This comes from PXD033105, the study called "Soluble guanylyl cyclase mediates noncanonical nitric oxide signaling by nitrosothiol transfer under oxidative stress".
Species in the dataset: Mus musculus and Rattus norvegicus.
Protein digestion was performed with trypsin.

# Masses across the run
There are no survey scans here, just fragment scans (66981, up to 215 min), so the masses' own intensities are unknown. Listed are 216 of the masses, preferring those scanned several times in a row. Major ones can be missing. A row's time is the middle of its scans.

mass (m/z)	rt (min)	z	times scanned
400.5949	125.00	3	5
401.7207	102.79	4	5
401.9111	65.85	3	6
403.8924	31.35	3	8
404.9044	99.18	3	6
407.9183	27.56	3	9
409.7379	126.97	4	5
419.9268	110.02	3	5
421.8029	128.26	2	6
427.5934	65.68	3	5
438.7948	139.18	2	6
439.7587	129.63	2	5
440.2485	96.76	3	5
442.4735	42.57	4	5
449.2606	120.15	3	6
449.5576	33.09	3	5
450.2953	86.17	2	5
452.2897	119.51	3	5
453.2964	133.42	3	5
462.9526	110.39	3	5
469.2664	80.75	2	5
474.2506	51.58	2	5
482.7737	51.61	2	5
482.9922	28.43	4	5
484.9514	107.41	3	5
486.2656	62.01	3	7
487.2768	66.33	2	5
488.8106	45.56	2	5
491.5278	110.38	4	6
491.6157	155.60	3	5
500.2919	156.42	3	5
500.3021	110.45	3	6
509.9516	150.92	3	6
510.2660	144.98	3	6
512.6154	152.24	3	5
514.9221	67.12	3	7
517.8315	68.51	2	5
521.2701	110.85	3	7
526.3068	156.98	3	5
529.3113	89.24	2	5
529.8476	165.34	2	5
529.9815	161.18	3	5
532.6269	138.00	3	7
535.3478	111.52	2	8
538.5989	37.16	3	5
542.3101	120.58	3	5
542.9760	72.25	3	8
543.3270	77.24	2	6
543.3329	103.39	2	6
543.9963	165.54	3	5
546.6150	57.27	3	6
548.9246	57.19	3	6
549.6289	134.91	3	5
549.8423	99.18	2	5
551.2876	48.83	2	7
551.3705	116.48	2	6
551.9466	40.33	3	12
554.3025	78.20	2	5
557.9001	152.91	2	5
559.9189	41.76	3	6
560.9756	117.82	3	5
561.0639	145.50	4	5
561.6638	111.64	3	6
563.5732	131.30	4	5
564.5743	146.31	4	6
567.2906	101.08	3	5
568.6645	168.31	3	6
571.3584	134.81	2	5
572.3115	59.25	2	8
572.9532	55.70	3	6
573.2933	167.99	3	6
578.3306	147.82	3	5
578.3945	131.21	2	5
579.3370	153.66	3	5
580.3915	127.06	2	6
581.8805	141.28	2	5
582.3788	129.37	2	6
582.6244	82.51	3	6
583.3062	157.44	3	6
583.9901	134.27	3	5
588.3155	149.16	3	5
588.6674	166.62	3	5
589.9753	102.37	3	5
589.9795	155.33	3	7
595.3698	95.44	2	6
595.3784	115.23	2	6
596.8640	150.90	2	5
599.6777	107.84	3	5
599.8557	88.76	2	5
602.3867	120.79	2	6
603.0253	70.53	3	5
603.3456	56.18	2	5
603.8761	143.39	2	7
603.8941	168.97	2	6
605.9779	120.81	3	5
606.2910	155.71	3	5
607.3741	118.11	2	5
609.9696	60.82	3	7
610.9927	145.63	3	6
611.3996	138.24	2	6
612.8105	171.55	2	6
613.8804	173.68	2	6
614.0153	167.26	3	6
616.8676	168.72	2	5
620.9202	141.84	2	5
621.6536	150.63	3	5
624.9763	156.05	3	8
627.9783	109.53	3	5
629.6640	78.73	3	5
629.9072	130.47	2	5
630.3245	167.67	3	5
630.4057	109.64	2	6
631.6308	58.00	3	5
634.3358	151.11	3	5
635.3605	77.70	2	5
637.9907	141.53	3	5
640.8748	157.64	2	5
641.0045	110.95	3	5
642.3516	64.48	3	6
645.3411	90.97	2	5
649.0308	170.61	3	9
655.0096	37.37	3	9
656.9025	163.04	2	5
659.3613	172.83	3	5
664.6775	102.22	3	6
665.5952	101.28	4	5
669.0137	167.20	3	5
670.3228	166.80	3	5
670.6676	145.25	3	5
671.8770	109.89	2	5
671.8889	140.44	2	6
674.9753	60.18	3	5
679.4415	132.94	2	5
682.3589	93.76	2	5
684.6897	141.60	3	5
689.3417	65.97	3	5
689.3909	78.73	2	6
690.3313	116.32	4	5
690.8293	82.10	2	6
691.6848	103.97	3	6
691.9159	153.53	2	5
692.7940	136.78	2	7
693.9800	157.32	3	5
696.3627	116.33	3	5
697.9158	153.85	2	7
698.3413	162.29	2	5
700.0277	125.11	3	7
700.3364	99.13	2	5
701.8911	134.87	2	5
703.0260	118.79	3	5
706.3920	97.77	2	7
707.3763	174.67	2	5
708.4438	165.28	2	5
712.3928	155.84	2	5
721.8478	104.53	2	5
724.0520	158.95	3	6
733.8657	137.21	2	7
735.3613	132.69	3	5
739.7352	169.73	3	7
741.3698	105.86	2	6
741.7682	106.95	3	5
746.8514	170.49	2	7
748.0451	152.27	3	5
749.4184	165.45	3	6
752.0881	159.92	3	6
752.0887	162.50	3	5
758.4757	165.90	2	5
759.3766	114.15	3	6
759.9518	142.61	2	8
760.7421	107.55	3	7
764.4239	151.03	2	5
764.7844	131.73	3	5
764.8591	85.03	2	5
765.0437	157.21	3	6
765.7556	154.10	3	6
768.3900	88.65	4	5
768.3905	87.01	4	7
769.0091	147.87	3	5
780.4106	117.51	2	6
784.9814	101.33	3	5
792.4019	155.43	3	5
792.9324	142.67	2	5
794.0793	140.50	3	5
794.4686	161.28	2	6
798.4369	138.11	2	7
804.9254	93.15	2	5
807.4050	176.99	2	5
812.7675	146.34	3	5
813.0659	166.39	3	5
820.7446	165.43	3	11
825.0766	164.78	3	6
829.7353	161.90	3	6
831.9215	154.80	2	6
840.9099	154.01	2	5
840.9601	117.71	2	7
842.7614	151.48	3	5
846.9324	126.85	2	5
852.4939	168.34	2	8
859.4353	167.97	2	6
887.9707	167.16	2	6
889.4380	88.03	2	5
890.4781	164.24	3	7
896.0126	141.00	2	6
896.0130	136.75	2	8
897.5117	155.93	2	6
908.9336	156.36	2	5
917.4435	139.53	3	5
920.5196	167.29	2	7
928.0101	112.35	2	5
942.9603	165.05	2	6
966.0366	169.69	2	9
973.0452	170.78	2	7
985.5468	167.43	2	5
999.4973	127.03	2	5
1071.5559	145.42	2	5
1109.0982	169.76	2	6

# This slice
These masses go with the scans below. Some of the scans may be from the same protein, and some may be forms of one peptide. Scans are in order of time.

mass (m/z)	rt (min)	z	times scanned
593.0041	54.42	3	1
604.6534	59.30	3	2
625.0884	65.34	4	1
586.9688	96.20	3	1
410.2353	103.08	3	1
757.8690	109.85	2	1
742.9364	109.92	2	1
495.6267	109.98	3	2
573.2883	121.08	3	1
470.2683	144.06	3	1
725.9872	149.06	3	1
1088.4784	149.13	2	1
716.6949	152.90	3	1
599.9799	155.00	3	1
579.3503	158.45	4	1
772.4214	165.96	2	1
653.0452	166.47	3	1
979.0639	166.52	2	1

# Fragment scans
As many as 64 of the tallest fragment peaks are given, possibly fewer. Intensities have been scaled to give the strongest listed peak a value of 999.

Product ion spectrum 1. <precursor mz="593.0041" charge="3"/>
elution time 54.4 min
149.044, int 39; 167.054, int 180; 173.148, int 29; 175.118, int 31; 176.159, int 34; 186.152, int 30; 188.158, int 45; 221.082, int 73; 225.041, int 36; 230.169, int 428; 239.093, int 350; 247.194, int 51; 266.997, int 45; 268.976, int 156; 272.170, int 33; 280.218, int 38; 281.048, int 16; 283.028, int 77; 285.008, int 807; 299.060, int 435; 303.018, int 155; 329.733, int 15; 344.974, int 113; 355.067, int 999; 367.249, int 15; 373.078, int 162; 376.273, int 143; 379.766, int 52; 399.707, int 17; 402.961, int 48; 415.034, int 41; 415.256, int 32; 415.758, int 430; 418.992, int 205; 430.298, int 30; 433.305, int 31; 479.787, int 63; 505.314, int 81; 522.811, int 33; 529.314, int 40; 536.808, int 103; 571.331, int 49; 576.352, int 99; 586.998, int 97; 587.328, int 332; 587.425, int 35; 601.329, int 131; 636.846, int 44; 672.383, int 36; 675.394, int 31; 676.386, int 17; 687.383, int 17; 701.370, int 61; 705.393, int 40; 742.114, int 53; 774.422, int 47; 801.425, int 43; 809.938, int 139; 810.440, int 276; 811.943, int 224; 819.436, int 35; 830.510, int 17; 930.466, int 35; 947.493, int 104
What it could be:
1. (tmt)-K(tmt)AGDQNEAEK(tmt) (0.99)
Source protein: Na(+)/H(+) exchange regulatory cofactor NHE-RF1 (Nherf1, Q9JJ19, Rattus norvegicus)
Fragment annotation: 415.758 b4++ | 230.169 tag ion | 587.328 precursor-NH3+++ | 376.273 y1+ | 601.329 b7++ | 947.493 y6+ | 536.808 b6++ | 576.352 y3+ | 586.998 precursor-H2O+++ | 505.314 y2+ | 479.787 b5++ | 701.370 b9++ | 636.846 b8++ | 801.425 y5-H2O+ | 705.393 y4+ | 819.436 y5+ | 930.466 y6-NH3+ | 587.425 b1+ | 830.510 b4+ | 687.383 y4-H2O+ | 329.733 b2++

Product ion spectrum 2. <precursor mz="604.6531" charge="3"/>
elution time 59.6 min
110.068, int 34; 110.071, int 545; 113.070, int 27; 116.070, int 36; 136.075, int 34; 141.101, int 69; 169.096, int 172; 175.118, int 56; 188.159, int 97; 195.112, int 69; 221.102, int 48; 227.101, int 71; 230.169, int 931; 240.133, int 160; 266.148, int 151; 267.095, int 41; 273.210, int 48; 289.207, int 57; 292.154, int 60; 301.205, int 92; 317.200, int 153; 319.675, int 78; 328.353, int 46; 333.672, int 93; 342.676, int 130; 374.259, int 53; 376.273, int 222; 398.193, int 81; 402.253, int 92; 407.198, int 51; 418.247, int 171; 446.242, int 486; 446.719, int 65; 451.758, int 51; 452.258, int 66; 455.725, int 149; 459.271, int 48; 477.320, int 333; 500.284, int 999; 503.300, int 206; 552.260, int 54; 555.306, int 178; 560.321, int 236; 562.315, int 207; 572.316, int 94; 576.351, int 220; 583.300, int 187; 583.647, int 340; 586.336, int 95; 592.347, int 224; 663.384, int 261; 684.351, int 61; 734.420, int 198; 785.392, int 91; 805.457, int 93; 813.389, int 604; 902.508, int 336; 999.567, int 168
What it could be:
1. (tmt)-SEHTEPPAAADTK(tmt) (0.99)
Source protein: Na(+)/H(+) exchange regulatory cofactor NHE-RF1 (Nherf1, Q9JJ19, Rattus norvegicus)
Fragment annotation: 500.284 y8++ | 230.169 tag ion | 813.389 b5+ | 110.071 imm H | 446.242 b2+ | 902.508 y7+ | 477.320 y2+ | 663.384 y4+ | 592.347 y3+ | 376.273 y1+ | 734.420 y5+ | 583.300 b3+ | 555.306 a3+ | 169.096 internal PA | 418.247 a2+ | 999.567 y8+ | 240.133 internal PAA | 317.200 b1+ | 266.148 internal PPA | 455.725 b6++ | 342.676 b4++ | 333.672 b4-H2O++ | 805.457 y6+ | 785.392 a5+ | 398.193 b5-H2O++ | 227.101 internal EP | 195.112 internal PP | 141.101 internal PA-CO | 446.719 b6-H2O++ | 684.351 b4+ | 292.154 b3++ | 289.207 a1+ | 407.198 b5++ | 451.758 y7++

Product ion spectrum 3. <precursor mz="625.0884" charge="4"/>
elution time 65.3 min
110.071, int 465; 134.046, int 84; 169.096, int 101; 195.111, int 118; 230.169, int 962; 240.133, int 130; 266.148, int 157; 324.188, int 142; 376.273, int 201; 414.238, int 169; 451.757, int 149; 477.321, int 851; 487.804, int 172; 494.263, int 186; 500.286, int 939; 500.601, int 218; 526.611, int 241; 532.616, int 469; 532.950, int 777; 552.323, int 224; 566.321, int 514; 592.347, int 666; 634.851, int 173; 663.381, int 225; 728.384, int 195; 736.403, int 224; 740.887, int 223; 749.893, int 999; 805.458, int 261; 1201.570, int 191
Against scan 2, this peptide measures about 685.39 Da heavier. The peaks in common include scan 2's y1+, y2+, y3+, y4+, y6+, y7++ and y8++. Moved by the same mass, divided by the ion's charge: scan 2's b3++ to 634.851 (b7++ here), b5++ to 749.893 (b9++ here).
What it could be:
1. (tmt)-AQEK(tmt)SEHTEPPAAADTK(tmt) (0.99)
Source protein: Na(+)/H(+) exchange regulatory cofactor NHE-RF1 (Nherf1, Q9JJ19, Rattus norvegicus)
Fragment annotation: 749.893 b9++ | 230.169 tag ion | 500.286 y8++ | 477.321 y2+ | 532.950 b10+++ iso1 | 592.347 y3+ | 566.321 b6++ | 532.616 b10+++ | 110.071 imm H | 805.458 y6+ | 663.381 y4+ | 740.887 b9-H2O++ | 376.273 y1+ | 634.851 b7++ | 266.148 internal PPA | 451.757 y7++ | 240.133 internal PAA | 195.111 internal PP | 169.096 internal PA

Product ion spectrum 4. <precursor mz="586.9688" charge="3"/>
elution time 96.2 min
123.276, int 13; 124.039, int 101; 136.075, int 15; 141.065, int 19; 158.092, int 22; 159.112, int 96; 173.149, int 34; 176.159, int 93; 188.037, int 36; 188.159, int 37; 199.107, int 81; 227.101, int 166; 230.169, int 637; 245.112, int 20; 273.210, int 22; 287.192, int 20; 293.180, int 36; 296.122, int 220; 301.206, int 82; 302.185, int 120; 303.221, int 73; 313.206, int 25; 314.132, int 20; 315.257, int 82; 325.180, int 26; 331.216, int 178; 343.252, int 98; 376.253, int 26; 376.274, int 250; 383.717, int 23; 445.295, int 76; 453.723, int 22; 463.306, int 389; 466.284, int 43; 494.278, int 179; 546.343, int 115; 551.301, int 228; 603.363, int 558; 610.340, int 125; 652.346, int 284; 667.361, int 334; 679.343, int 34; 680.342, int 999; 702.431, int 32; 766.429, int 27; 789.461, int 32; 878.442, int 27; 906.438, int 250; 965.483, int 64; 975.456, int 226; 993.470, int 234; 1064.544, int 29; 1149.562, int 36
What it could be:
1. (tmt)-TYGEPESVGM(ox)SK(tmt) (0.99)
Source protein: Emerin (Emd, Q63190, Rattus norvegicus)
Fragment annotation: 680.342 b4+ | 230.169 tag ion | 603.363 y4-CH4SO+ | 463.306 y2+ | 667.361 y4+ | 652.346 a4+ | 376.274 y1+ | 906.438 b6+ | 993.470 b7+ | 551.301 b3+ | 975.456 b7-H2O+ | 296.122 internal PES-H2O | 494.278 b2+ | 331.216 b1+ | 227.101 internal EP | 610.340 y3+ | 546.343 y3-CH4SO+ | 199.107 internal EP-CO | 445.295 y2-H2O+ | 303.221 a1+ | 965.483 y7-NH3+ | 466.284 a2+ | 1149.562 b9+ | 702.431 y5-CH4SO+ | 789.461 y6-CH4SO+ | 878.442 a6+ | 766.429 y5+ | 325.180 y4-H2O++ | 383.717 y5++ | 314.132 internal PES | 136.075 imm Y

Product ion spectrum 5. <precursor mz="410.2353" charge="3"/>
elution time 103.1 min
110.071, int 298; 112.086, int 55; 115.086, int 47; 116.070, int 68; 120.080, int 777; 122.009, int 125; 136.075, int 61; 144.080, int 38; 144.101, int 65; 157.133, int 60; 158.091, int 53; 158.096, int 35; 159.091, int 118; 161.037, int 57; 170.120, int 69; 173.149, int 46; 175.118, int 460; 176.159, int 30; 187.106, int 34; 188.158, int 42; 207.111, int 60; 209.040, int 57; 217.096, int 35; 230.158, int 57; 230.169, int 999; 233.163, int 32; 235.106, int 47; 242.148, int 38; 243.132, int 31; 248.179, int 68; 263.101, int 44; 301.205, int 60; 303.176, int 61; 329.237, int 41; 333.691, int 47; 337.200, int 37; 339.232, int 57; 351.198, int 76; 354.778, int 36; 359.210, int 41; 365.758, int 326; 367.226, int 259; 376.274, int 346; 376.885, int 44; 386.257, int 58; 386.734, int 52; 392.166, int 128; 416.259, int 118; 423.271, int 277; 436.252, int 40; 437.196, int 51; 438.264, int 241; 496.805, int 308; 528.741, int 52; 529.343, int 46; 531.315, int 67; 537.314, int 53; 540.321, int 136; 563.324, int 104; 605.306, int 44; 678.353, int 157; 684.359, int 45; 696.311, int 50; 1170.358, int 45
What it could be:
1. (tmt)-HALDFIQR (0.99)
Source protein: Aspartoacylase (Aspa, Q9R1T5, Rattus norvegicus)
Fragment annotation: 230.169 tag ion | 120.080 imm F | 175.118 y1+ | 110.071 imm H | 367.226 b1+ | 438.264 b2+ | 678.353 y5+ | 416.259 y3+ | 563.324 y4+ | 303.176 y2+ | 339.232 a1+ | 112.086 imm R-NH3 | 158.091 y1-NH3+ | 333.691 b4++

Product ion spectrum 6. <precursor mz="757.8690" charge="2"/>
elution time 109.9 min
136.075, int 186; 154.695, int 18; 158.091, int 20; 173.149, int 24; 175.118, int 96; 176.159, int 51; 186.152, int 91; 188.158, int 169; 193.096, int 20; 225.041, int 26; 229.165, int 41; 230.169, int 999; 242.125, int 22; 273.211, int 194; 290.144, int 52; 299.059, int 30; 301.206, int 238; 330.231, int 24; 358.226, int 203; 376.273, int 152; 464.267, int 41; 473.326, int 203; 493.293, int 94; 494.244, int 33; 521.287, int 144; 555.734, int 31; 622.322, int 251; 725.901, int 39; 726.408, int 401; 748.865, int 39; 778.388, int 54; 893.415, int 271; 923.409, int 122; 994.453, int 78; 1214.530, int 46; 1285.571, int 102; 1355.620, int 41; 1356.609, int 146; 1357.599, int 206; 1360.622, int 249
What it could be:
1. (tmt)-AGYAGEDC(mmts)PK(tmt) (0.99)
Source protein: Actin-like protein 6B (Actl6b, P86173, Rattus norvegicus) (or a close relative)
Fragment annotation: 230.169 tag ion | 893.415 b7+ | 622.322 y3+ | 301.206 b1+ | 358.226 b2+ | 473.326 y2+ | 273.211 a1+ | 136.075 imm Y | 376.273 y1+ | 521.287 b3+ | 923.409 y6+ | 493.293 a3+ | 994.453 y7+ | 778.388 b6+ | 1214.530 y9+ | 748.865 precursor-H2O++ | 330.231 a2+

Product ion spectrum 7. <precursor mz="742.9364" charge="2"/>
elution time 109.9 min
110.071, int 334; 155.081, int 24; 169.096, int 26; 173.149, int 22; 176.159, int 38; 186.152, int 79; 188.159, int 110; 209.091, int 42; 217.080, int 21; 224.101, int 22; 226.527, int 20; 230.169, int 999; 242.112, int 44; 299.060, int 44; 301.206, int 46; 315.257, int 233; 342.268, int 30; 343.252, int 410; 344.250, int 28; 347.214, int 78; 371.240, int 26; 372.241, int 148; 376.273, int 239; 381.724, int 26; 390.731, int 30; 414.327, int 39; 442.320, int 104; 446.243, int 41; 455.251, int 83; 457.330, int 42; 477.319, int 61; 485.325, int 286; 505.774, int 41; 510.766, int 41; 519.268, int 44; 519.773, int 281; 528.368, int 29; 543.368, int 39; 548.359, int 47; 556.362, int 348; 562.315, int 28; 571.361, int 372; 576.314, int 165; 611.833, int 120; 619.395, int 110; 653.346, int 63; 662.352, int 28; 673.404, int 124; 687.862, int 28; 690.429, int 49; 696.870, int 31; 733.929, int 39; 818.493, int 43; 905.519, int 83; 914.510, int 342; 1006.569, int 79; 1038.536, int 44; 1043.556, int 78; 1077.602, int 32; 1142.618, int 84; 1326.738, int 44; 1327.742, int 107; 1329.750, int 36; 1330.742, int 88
What it could be:
1. (tmt)-LVEPGSPAEK(tmt) (0.98)
Source protein: Na(+)/H(+) exchange regulatory cofactor NHE-RF1 (Nherf1, Q9JJ19, Rattus norvegicus)
Fragment annotation: 230.169 tag ion | 343.252 b1+ | 571.361 b3+ | 914.510 y7+ | 376.273 y1+ | 315.257 a1+ | 673.404 y4+ | 442.320 b2+ | 1142.618 y9+ | 1043.556 y8+ | 242.112 internal PGS | 414.327 a2+ | 733.929 precursor-H2O++ | 543.368 a3+ | 224.101 internal PGS-H2O
Further peaks fit a co-eluting peptide: (tmt)-AALAHSEEIATSQAAATK(tmt), 3+, precursor 743.41. Ions: 372.241 b2+ | 477.319 y2+ | 485.325 b3+ | 548.359 y3+ | 556.362 b4+ | 619.395 y4+ | 690.429 y5+ | 818.493 y6+ | 905.519 y7+ | 1006.569 y8+ | 1038.536 b8+ | 1077.602 y9+

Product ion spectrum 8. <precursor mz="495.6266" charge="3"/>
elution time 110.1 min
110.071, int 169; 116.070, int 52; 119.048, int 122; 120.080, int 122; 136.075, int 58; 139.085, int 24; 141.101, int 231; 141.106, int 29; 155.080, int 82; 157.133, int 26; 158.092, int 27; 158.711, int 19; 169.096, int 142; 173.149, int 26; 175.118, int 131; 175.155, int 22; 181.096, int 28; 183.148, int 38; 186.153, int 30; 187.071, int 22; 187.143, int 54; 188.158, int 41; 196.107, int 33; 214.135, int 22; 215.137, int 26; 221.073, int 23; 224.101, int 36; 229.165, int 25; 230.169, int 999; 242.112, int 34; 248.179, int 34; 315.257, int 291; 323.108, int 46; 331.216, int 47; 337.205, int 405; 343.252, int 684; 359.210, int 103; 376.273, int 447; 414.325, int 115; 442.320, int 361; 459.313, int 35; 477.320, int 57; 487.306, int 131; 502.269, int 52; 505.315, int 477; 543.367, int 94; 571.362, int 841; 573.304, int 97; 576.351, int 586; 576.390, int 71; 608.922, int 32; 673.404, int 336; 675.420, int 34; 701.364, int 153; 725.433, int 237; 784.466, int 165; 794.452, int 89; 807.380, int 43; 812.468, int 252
The same neutral mass as scan 7, at another charge and at about the same time. The peaks in common include scan 7's b1+, b2+, b3+, y1+ and y4+.
What it could be:
1. (tmt)-LVEPGSPAEK(tmt) (0.99)
Source protein: Na(+)/H(+) exchange regulatory cofactor NHE-RF1 (Nherf1, Q9JJ19, Rattus norvegicus)
Fragment annotation: 230.169 tag ion | 571.362 b3+ | 343.252 b1+ | 576.351 y3+ | 505.315 y2+ | 376.273 y1+ | 337.205 y4++ | 442.320 b2+ | 673.404 y4+ | 315.257 a1+ | 812.468 b6+ | 725.433 b5+ | 141.101 internal PA-CO | 784.466 a6+ | 169.096 internal PA | 487.306 y2-H2O+ | 414.325 a2+ | 543.367 a3+ | 794.452 b6-H2O+ | 155.080 internal PG | 224.101 internal PGS-H2O | 242.112 internal PGS

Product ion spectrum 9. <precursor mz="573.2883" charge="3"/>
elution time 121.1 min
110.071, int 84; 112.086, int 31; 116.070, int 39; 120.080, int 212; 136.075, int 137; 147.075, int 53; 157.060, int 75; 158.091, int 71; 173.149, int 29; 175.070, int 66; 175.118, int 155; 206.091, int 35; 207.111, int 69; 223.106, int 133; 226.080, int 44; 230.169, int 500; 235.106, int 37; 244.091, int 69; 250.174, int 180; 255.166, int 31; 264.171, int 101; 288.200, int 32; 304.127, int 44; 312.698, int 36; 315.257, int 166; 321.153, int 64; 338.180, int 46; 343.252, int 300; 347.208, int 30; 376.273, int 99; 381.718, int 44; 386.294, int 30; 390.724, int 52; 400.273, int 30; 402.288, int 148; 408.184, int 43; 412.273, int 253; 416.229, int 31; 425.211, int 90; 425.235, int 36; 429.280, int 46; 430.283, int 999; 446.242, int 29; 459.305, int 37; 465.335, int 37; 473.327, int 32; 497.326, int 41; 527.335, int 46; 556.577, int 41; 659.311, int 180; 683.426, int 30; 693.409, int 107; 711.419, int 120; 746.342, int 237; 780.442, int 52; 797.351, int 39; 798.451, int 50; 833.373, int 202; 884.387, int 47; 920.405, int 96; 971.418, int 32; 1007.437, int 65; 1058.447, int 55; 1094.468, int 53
What it could be:
1. (tmt)-LSPPSSSSSSFSYR (0.99)
Source protein: Emerin (Emd, Q63190, Rattus norvegicus)
Fragment annotation: 430.283 b2+ | 230.169 tag ion | 343.252 b1+ | 412.273 b2-H2O+ | 746.342 y6+ | 120.080 imm F | 833.373 y7+ | 659.311 y5+ | 315.257 a1+ | 175.118 y1+ | 402.288 a2+ | 136.075 imm Y | 711.419 b5+ | 693.409 b5-H2O+ | 920.405 y8+ | 425.211 y3+ | 157.060 internal SS-H2O | 158.091 y1-NH3+ | 207.111 internal SF-CO | 175.070 internal SS | 1007.437 y9+ | 321.153 y2-NH3+ | 147.075 internal SS-CO | 1094.468 y10+ | 780.442 b6-H2O+ | 798.451 b6+ | 338.180 y2+ | 527.335 b3+ | 408.184 y3-NH3+ | 235.106 internal SF | 112.086 imm R-NH3 | 683.426 a5+

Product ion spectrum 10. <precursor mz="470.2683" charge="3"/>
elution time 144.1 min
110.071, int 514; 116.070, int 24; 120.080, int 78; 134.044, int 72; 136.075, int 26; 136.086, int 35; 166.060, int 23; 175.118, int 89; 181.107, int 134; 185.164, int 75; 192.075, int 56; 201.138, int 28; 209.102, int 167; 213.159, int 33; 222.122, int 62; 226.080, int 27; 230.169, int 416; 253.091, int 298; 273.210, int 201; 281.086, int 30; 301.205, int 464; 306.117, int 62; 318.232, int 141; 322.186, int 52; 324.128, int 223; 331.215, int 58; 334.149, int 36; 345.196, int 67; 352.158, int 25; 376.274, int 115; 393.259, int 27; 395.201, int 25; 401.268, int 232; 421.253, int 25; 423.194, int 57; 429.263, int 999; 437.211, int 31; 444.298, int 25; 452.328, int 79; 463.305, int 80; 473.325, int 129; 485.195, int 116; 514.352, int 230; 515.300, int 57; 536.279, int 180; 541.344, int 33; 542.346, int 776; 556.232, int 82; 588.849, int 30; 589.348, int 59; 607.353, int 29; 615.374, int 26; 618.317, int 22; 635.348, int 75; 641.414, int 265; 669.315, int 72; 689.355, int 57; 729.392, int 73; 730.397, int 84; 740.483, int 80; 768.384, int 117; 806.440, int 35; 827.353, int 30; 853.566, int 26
What it could be:
1. (tmt)-AQLVVIAHDVD (0.99)
Source protein: Large ribosomal subunit protein eL8 (Rpl7a, P62425, Rattus norvegicus)
Fragment annotation: 429.263 b2+ | 542.346 b3+ | 110.071 imm H | 301.205 b1+ | 230.169 tag ion | 253.091 internal HD | 641.414 b4+ | 401.268 a2+ | 514.352 a3+ | 324.128 internal AHD | 273.210 a1+ | 209.102 internal AH | 181.107 internal AH-CO | 768.384 y7+ | 485.195 y4+ | 556.232 y5+ | 740.483 b5+ | 185.164 internal LV-CO | 134.044 y1+ | 669.315 y6+ | 423.194 internal AHDV | 322.186 internal IAH | 213.159 internal LV | 437.211 internal IAHD | 588.849 b9++ | 853.566 b6+ | 421.253 internal VIAH | 352.158 internal HDV

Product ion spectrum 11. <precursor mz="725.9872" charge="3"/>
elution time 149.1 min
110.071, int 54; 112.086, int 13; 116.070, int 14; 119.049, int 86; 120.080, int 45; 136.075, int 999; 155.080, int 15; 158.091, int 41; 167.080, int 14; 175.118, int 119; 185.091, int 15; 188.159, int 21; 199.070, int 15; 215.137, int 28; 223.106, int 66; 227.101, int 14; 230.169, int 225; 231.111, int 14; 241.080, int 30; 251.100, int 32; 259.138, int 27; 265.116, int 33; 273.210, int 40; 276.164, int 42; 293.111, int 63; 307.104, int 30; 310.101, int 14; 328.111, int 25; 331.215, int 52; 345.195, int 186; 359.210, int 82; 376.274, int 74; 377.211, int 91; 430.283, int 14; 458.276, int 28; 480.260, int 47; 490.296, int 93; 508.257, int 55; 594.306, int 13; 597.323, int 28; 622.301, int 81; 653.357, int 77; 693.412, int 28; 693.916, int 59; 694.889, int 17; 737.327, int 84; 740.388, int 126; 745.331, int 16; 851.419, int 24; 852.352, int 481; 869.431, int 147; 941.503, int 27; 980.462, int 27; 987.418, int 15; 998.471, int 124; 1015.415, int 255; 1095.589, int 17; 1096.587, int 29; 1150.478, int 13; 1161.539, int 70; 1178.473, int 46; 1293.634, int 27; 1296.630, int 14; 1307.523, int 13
What it could be:
1. (tmt)-DYNDDYYEESYLTTR (0.99)
Source protein: Emerin (Emd, Q63190, Rattus norvegicus)
Fragment annotation: 136.075 imm Y | 852.352 b5+ | 1015.415 b6+ | 230.169 tag ion | 345.195 b1+ | 869.431 y7+ | 740.388 y6+ | 998.471 y8+ | 175.118 y1+ | 490.296 y4+ | 377.211 y3+ | 737.327 b4+ | 622.301 b3+ | 653.357 y5+ | 1161.539 y9+ | 223.106 internal SY-CO | 293.111 internal YE | 508.257 b2+ | 480.260 a2+ | 1178.473 b7+ | 276.164 y2+ | 158.091 y1-NH3+ | 265.116 internal YE-CO | 251.100 internal SY | 215.137 internal LT | 259.138 y2-NH3+ | 980.462 y8-H2O+ | 851.419 y7-H2O+ | 987.418 a6+ | 1150.478 a7+ | 112.086 imm R-NH3 | 1307.523 b8+ | 594.306 a3+

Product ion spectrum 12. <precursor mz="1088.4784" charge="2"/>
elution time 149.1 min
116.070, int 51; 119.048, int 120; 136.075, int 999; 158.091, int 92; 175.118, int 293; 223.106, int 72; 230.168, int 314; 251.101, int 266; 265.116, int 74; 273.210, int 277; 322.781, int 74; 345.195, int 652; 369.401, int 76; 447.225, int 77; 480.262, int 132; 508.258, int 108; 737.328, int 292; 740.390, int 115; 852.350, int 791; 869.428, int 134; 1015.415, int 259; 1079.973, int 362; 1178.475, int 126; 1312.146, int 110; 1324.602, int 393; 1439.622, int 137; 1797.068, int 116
The same neutral mass as scan 11, at another charge and at about the same time. The peaks in common include scan 11's b2+, b4+, b5+, b6+, b7+, y1+, y6+ and y7+.
What it could be:
1. (tmt)-DYNDDYYEESYLTTR (0.99)
Source protein: Emerin (Emd, Q63190, Rattus norvegicus)
Fragment annotation: 136.075 imm Y | 852.350 b5+ | 345.195 b1+ | 1324.602 y10+ | 230.168 tag ion | 175.118 y1+ | 737.328 b4+ | 251.101 internal SY | 1015.415 b6+ | 1439.622 y11+ | 869.428 y7+ | 480.262 a2+ | 1178.475 b7+ | 740.390 y6+ | 508.258 b2+ | 158.091 y1-NH3+ | 223.106 internal SY-CO

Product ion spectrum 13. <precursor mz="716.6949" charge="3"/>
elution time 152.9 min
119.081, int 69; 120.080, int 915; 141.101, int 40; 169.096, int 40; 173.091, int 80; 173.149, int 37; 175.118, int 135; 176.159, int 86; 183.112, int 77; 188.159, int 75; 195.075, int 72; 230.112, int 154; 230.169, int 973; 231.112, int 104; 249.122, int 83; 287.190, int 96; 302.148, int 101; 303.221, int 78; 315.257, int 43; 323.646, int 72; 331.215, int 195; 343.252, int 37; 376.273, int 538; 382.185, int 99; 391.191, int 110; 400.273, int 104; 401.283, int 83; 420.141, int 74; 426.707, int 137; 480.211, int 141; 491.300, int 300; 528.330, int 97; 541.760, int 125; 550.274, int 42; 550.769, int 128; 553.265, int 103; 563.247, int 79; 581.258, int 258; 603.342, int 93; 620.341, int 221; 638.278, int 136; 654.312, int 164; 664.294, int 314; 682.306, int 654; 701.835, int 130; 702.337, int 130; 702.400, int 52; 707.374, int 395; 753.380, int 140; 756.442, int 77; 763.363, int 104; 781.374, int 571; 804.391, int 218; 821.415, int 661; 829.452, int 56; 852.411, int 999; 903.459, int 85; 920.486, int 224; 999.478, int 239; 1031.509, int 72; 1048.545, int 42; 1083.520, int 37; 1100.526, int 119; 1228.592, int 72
What it could be:
1. (tmt)-TC(mmts)TTVAFTQVNSEDK(tmt) (0.99)
Source protein: Large ribosomal subunit protein eL8 (Rpl7a, P62425, Rattus norvegicus)
Fragment annotation: 852.411 b6+ | 230.169 tag ion | 120.080 imm F | 821.415 y5+ | 682.306 b4+ | 781.374 b5+ | 376.273 y1+ | 707.374 y4+ | 664.294 b4-H2O+ | 491.300 y2+ | 581.258 b3+ | 999.478 b7+ | 920.486 y6+ | 620.341 y3+ | 804.391 y5-NH3+ | 331.215 b1+ | 654.312 a4+ | 230.112 internal TQ | 480.211 b2+ | 753.380 a5+ | 1100.526 b8+ | 763.363 b5-H2O+ | 231.112 internal FT-H2O | 553.265 a3+ | 903.459 y6-NH3+ | 249.122 internal FT | 563.247 b3-H2O+ | 303.221 a1+ | 1031.509 y7-NH3+ | 1228.592 b9+ | 1048.545 y7+

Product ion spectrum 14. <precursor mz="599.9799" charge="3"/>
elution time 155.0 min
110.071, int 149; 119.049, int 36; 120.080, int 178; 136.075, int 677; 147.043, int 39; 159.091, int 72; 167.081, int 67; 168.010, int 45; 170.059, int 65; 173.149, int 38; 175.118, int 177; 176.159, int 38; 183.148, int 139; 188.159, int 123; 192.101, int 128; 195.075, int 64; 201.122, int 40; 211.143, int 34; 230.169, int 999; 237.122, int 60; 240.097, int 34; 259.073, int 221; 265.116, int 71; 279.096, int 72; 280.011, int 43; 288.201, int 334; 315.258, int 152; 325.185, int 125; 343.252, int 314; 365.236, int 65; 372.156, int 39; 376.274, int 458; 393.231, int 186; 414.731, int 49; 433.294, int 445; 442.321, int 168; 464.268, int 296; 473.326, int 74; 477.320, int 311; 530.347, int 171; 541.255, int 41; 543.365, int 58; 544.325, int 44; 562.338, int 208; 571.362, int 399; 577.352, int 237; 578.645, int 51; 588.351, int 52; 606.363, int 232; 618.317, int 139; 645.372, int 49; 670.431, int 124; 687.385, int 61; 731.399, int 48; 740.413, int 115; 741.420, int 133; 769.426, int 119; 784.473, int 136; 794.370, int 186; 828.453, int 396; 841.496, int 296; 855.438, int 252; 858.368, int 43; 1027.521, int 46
What it could be:
1. (tmt)-IVEVNGVC(mmts)M(ox)EGK(tmt) (0.99)
Source protein: Na(+)/H(+) exchange regulatory cofactor NHE-RF1 (Nherf1, Q9JJ19, Rattus norvegicus)
Fragment annotation: 230.169 tag ion | 376.274 y1+ | 433.294 y2+ | 571.362 b3+ | 343.252 b1+ | 841.496 b6+ | 562.338 y3+ | 794.370 y5-CH4SO+ | 442.321 b2+ | 315.258 a1+ | 784.473 b5+ | 670.431 b4+ | 543.365 a3+ | 578.645 precursor-CH4SO+++ | 645.372 y4-CH4SO+ | 544.325 y3-H2O+ | 858.368 y5+

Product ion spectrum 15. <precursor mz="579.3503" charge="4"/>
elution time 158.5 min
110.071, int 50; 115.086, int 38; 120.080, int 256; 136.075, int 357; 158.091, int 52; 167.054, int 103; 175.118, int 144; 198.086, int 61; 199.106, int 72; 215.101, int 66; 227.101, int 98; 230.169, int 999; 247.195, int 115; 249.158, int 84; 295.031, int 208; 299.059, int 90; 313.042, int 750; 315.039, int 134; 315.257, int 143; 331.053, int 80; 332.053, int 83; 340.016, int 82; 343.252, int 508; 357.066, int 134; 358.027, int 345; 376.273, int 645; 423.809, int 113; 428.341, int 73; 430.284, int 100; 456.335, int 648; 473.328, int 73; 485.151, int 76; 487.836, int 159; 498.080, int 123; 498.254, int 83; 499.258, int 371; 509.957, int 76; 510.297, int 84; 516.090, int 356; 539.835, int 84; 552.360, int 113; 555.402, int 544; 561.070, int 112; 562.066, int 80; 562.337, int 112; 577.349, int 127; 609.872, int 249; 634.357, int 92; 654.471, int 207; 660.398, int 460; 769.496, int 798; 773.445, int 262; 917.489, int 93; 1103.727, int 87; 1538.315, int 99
What it could be:
1. (tmt)-LLVVDPETDEQLK(tmt)K(tmt) (0.99)
Source protein: Na(+)/H(+) exchange regulatory cofactor NHE-RF1 (Nherf1, Q9JJ19, Rattus norvegicus)
Fragment annotation: 230.169 tag ion | 769.496 b5+ | 456.335 b2+ | 376.273 y1+ | 555.402 b3+ | 343.252 b1+ | 660.398 y7++ | 773.445 y9++ | 609.872 y6++ | 654.471 b4+ | 487.836 y4++ | 315.257 a1+ | 552.360 y5++ | 423.809 y3++ | 227.101 internal PE | 428.341 a2+ | 199.106 internal PE-CO | 215.101 internal VD

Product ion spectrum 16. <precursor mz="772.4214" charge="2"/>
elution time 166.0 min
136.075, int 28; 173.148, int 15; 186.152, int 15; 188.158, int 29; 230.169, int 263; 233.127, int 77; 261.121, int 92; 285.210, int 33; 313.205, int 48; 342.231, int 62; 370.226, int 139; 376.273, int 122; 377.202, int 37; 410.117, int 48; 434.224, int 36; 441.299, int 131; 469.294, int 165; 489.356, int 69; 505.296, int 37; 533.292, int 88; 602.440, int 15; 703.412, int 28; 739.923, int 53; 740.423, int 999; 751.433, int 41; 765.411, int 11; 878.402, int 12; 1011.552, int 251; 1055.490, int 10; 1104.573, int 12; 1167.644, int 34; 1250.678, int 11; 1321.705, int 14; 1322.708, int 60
What it could be:
1. (tmt)-M(ox)GVPYC(mmts)IIK(tmt) (0.99)
Source protein: Large ribosomal subunit protein eL8 (Rpl7a, P62425, Rattus norvegicus)
Fragment annotation: 740.423 precursor-CH4SO++ | 230.169 tag ion | 1011.552 y6+ | 469.294 b3-CH4SO+ | 370.226 b2-CH4SO+ | 376.273 y1+ | 533.292 b3+ | 489.356 y2+ | 410.117 internal PYC(mmts) | 751.433 y4+ | 377.202 b1+ | 505.296 a3+ | 434.224 b2+ | 1167.644 y8+ | 136.075 imm Y | 602.440 y3+ | 878.402 b6-CH4SO+ | 1104.573 b8-CH4SO+ | 1055.490 b7+

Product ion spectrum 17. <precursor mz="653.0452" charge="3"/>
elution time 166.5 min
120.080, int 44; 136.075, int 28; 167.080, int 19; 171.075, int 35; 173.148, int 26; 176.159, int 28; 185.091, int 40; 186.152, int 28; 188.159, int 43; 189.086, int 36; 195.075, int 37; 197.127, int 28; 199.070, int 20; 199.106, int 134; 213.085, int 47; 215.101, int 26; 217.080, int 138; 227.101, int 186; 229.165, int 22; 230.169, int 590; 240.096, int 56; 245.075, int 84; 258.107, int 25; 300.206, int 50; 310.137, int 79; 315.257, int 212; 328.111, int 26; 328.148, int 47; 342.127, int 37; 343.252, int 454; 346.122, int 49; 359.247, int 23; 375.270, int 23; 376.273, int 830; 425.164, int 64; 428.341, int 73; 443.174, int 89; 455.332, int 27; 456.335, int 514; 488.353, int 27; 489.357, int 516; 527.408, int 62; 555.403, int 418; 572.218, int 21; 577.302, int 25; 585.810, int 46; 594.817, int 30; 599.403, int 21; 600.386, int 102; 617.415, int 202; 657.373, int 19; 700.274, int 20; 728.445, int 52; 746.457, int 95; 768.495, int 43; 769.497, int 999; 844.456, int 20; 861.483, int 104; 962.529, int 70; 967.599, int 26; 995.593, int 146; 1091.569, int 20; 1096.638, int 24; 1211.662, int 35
Compared with scan 15, this peptide measures about 357.26 Da lighter. Shared peaks include scan 15's b1+, b2+, b3+, b5+ and y1+. Moved by the same mass, divided by the ion's charge: that scan's y9++ to 594.817 (y8++ here).
What it could be:
1. (tmt)-LLVVDPETDEQLK(tmt) (0.99)
Source protein: Na(+)/H(+) exchange regulatory cofactor NHE-RF1 (Nherf1, Q9JJ19, Rattus norvegicus)
Fragment annotation: 769.497 b5+ | 376.273 y1+ | 230.169 tag ion | 489.357 y2+ | 456.335 b2+ | 343.252 b1+ | 555.403 b3+ | 315.257 a1+ | 617.415 y3+ | 227.101 internal PE | 995.593 b7+ | 217.080 internal TD | 199.106 internal PE-CO | 861.483 y5+ | 600.386 y3-NH3+ | 746.457 y4+ | 443.174 internal DPET | 245.075 internal DE | 310.137 internal PET-H2O | 428.341 a2+ | 962.529 y6+ | 527.408 a3+ | 240.096 internal EQ-H2O | 728.445 y4-H2O+ | 346.122 internal ETD | 213.085 internal DP | 328.148 internal PET | 585.810 y8-H2O++ | 185.091 internal DP-CO | 342.127 internal DPE | 189.086 internal TD-CO | 1211.662 b9+ | 594.817 y8++ | 215.101 internal VD | 328.111 internal ETD-H2O | 967.599 a7+ | 258.107 internal EQ | 1096.638 b8+ | 359.247 y1-NH3+ | 599.403 y3-H2O+ | 572.218 internal PETDE | 1091.569 y7+ | 199.070 internal TD-H2O | 700.274 internal PETDEQ | 844.456 y5-NH3+

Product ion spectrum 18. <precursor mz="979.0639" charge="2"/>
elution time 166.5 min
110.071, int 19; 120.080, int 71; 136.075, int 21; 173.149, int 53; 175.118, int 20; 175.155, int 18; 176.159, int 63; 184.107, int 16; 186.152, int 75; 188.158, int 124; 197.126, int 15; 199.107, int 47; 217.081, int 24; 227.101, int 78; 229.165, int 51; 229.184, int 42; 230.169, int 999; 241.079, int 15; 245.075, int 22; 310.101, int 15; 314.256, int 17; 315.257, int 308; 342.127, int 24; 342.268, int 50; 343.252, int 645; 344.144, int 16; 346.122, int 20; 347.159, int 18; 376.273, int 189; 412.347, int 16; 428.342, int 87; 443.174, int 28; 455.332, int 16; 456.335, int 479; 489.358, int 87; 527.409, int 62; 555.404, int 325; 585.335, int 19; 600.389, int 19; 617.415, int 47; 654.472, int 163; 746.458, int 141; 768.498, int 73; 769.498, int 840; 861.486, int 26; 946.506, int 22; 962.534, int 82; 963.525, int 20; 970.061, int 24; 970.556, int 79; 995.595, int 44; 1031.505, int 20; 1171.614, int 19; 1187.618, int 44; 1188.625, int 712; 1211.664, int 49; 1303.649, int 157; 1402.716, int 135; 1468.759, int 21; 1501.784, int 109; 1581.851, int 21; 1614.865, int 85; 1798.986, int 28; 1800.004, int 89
The same neutral mass as scan 17, in a different charge state and at about the same time. Recurring here: scan 17's b7+, b9+, y1+, y2+, y3+, y4+, y5+ and y6+.
What it could be:
1. (tmt)-LLVVDPETDEQLK(tmt) (0.99)
Source protein: Na(+)/H(+) exchange regulatory cofactor NHE-RF1 (Nherf1, Q9JJ19, Rattus norvegicus)
Fragment annotation: 230.169 tag ion | 769.498 b5+ | 1188.625 y8+ | 343.252 b1+ | 456.335 b2+ | 555.404 b3+ | 315.257 a1+ | 376.273 y1+ | 654.472 b4+ | 1303.649 y9+ | 746.458 y4+ | 1402.716 y10+ | 1501.784 y11+ | 489.358 y2+ | 428.342 a2+ | 1614.865 y12+ | 962.534 y6+ | 970.556 precursor-NH3++ | 227.101 internal PE | 527.409 a3+ | 1211.664 b9+ | 199.107 internal PE-CO | 617.415 y3+ | 995.595 b7+ | 443.174 internal DPET | 861.486 y5+ | 342.127 internal DPE | 970.061 precursor-H2O++ | 217.081 internal TD | 245.075 internal DE | 1581.851 b12+ | 1468.759 b11+ | 346.122 internal ETD | 600.389 y3-NH3+

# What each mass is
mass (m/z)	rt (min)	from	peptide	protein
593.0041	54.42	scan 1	(tmt)-K(tmt)AGDQNEAEK(tmt)	Nherf1
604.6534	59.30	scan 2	(tmt)-SEHTEPPAAADTK(tmt)	Nherf1
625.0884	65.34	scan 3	(tmt)-AQEK(tmt)SEHTEPPAAADTK(tmt)	Nherf1
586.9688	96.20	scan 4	(tmt)-TYGEPESVGM(ox)SK(tmt)	Emd
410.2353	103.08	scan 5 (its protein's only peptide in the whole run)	(tmt)-HALDFIQR	Aspa (rests on one peptide)
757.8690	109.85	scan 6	(tmt)-AGYAGEDC(mmts)PK(tmt)	Actl6b (or a close relative)
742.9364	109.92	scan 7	(tmt)-LVEPGSPAEK(tmt)	Nherf1
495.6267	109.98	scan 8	(tmt)-LVEPGSPAEK(tmt)	Nherf1
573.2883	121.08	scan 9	(tmt)-LSPPSSSSSSFSYR	Emd
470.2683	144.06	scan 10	(tmt)-AQLVVIAHDVD	Rpl7a
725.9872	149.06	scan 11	(tmt)-DYNDDYYEESYLTTR	Emd
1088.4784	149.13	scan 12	(tmt)-DYNDDYYEESYLTTR	Emd
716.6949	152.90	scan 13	(tmt)-TC(mmts)TTVAFTQVNSEDK(tmt)	Rpl7a
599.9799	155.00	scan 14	(tmt)-IVEVNGVC(mmts)M(ox)EGK(tmt)	Nherf1
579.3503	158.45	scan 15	(tmt)-LLVVDPETDEQLK(tmt)K(tmt)	Nherf1
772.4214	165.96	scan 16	(tmt)-M(ox)GVPYC(mmts)IIK(tmt)	Rpl7a
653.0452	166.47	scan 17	(tmt)-LLVVDPETDEQLK(tmt)	Nherf1
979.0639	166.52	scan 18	(tmt)-LLVVDPETDEQLK(tmt)	Nherf1

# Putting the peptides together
- Scans 1, 2, 3, 7, 8, 14, 15, 17 and 18: 7 peptides of Na(+)/H(+) exchange regulatory cofactor NHE-RF1 (Nherf1, Q9JJ19, Rattus norvegicus). These scans cover residues 41-50, 88-101, 113-139 and 196-207 of its 356 residues.
- Scans 4, 9, 11 and 12: 3 peptides of Emerin (Emd, Q63190, Rattus norvegicus). These scans cover residues 48-61 and 90-116 of its 260 residues.
- Scans 10, 13 and 16: 3 peptides of Large ribosomal subunit protein eL8 (Rpl7a, P62425, Rattus norvegicus). These scans cover residues 152-162, 177-185 and 198-212 of its 266 residues.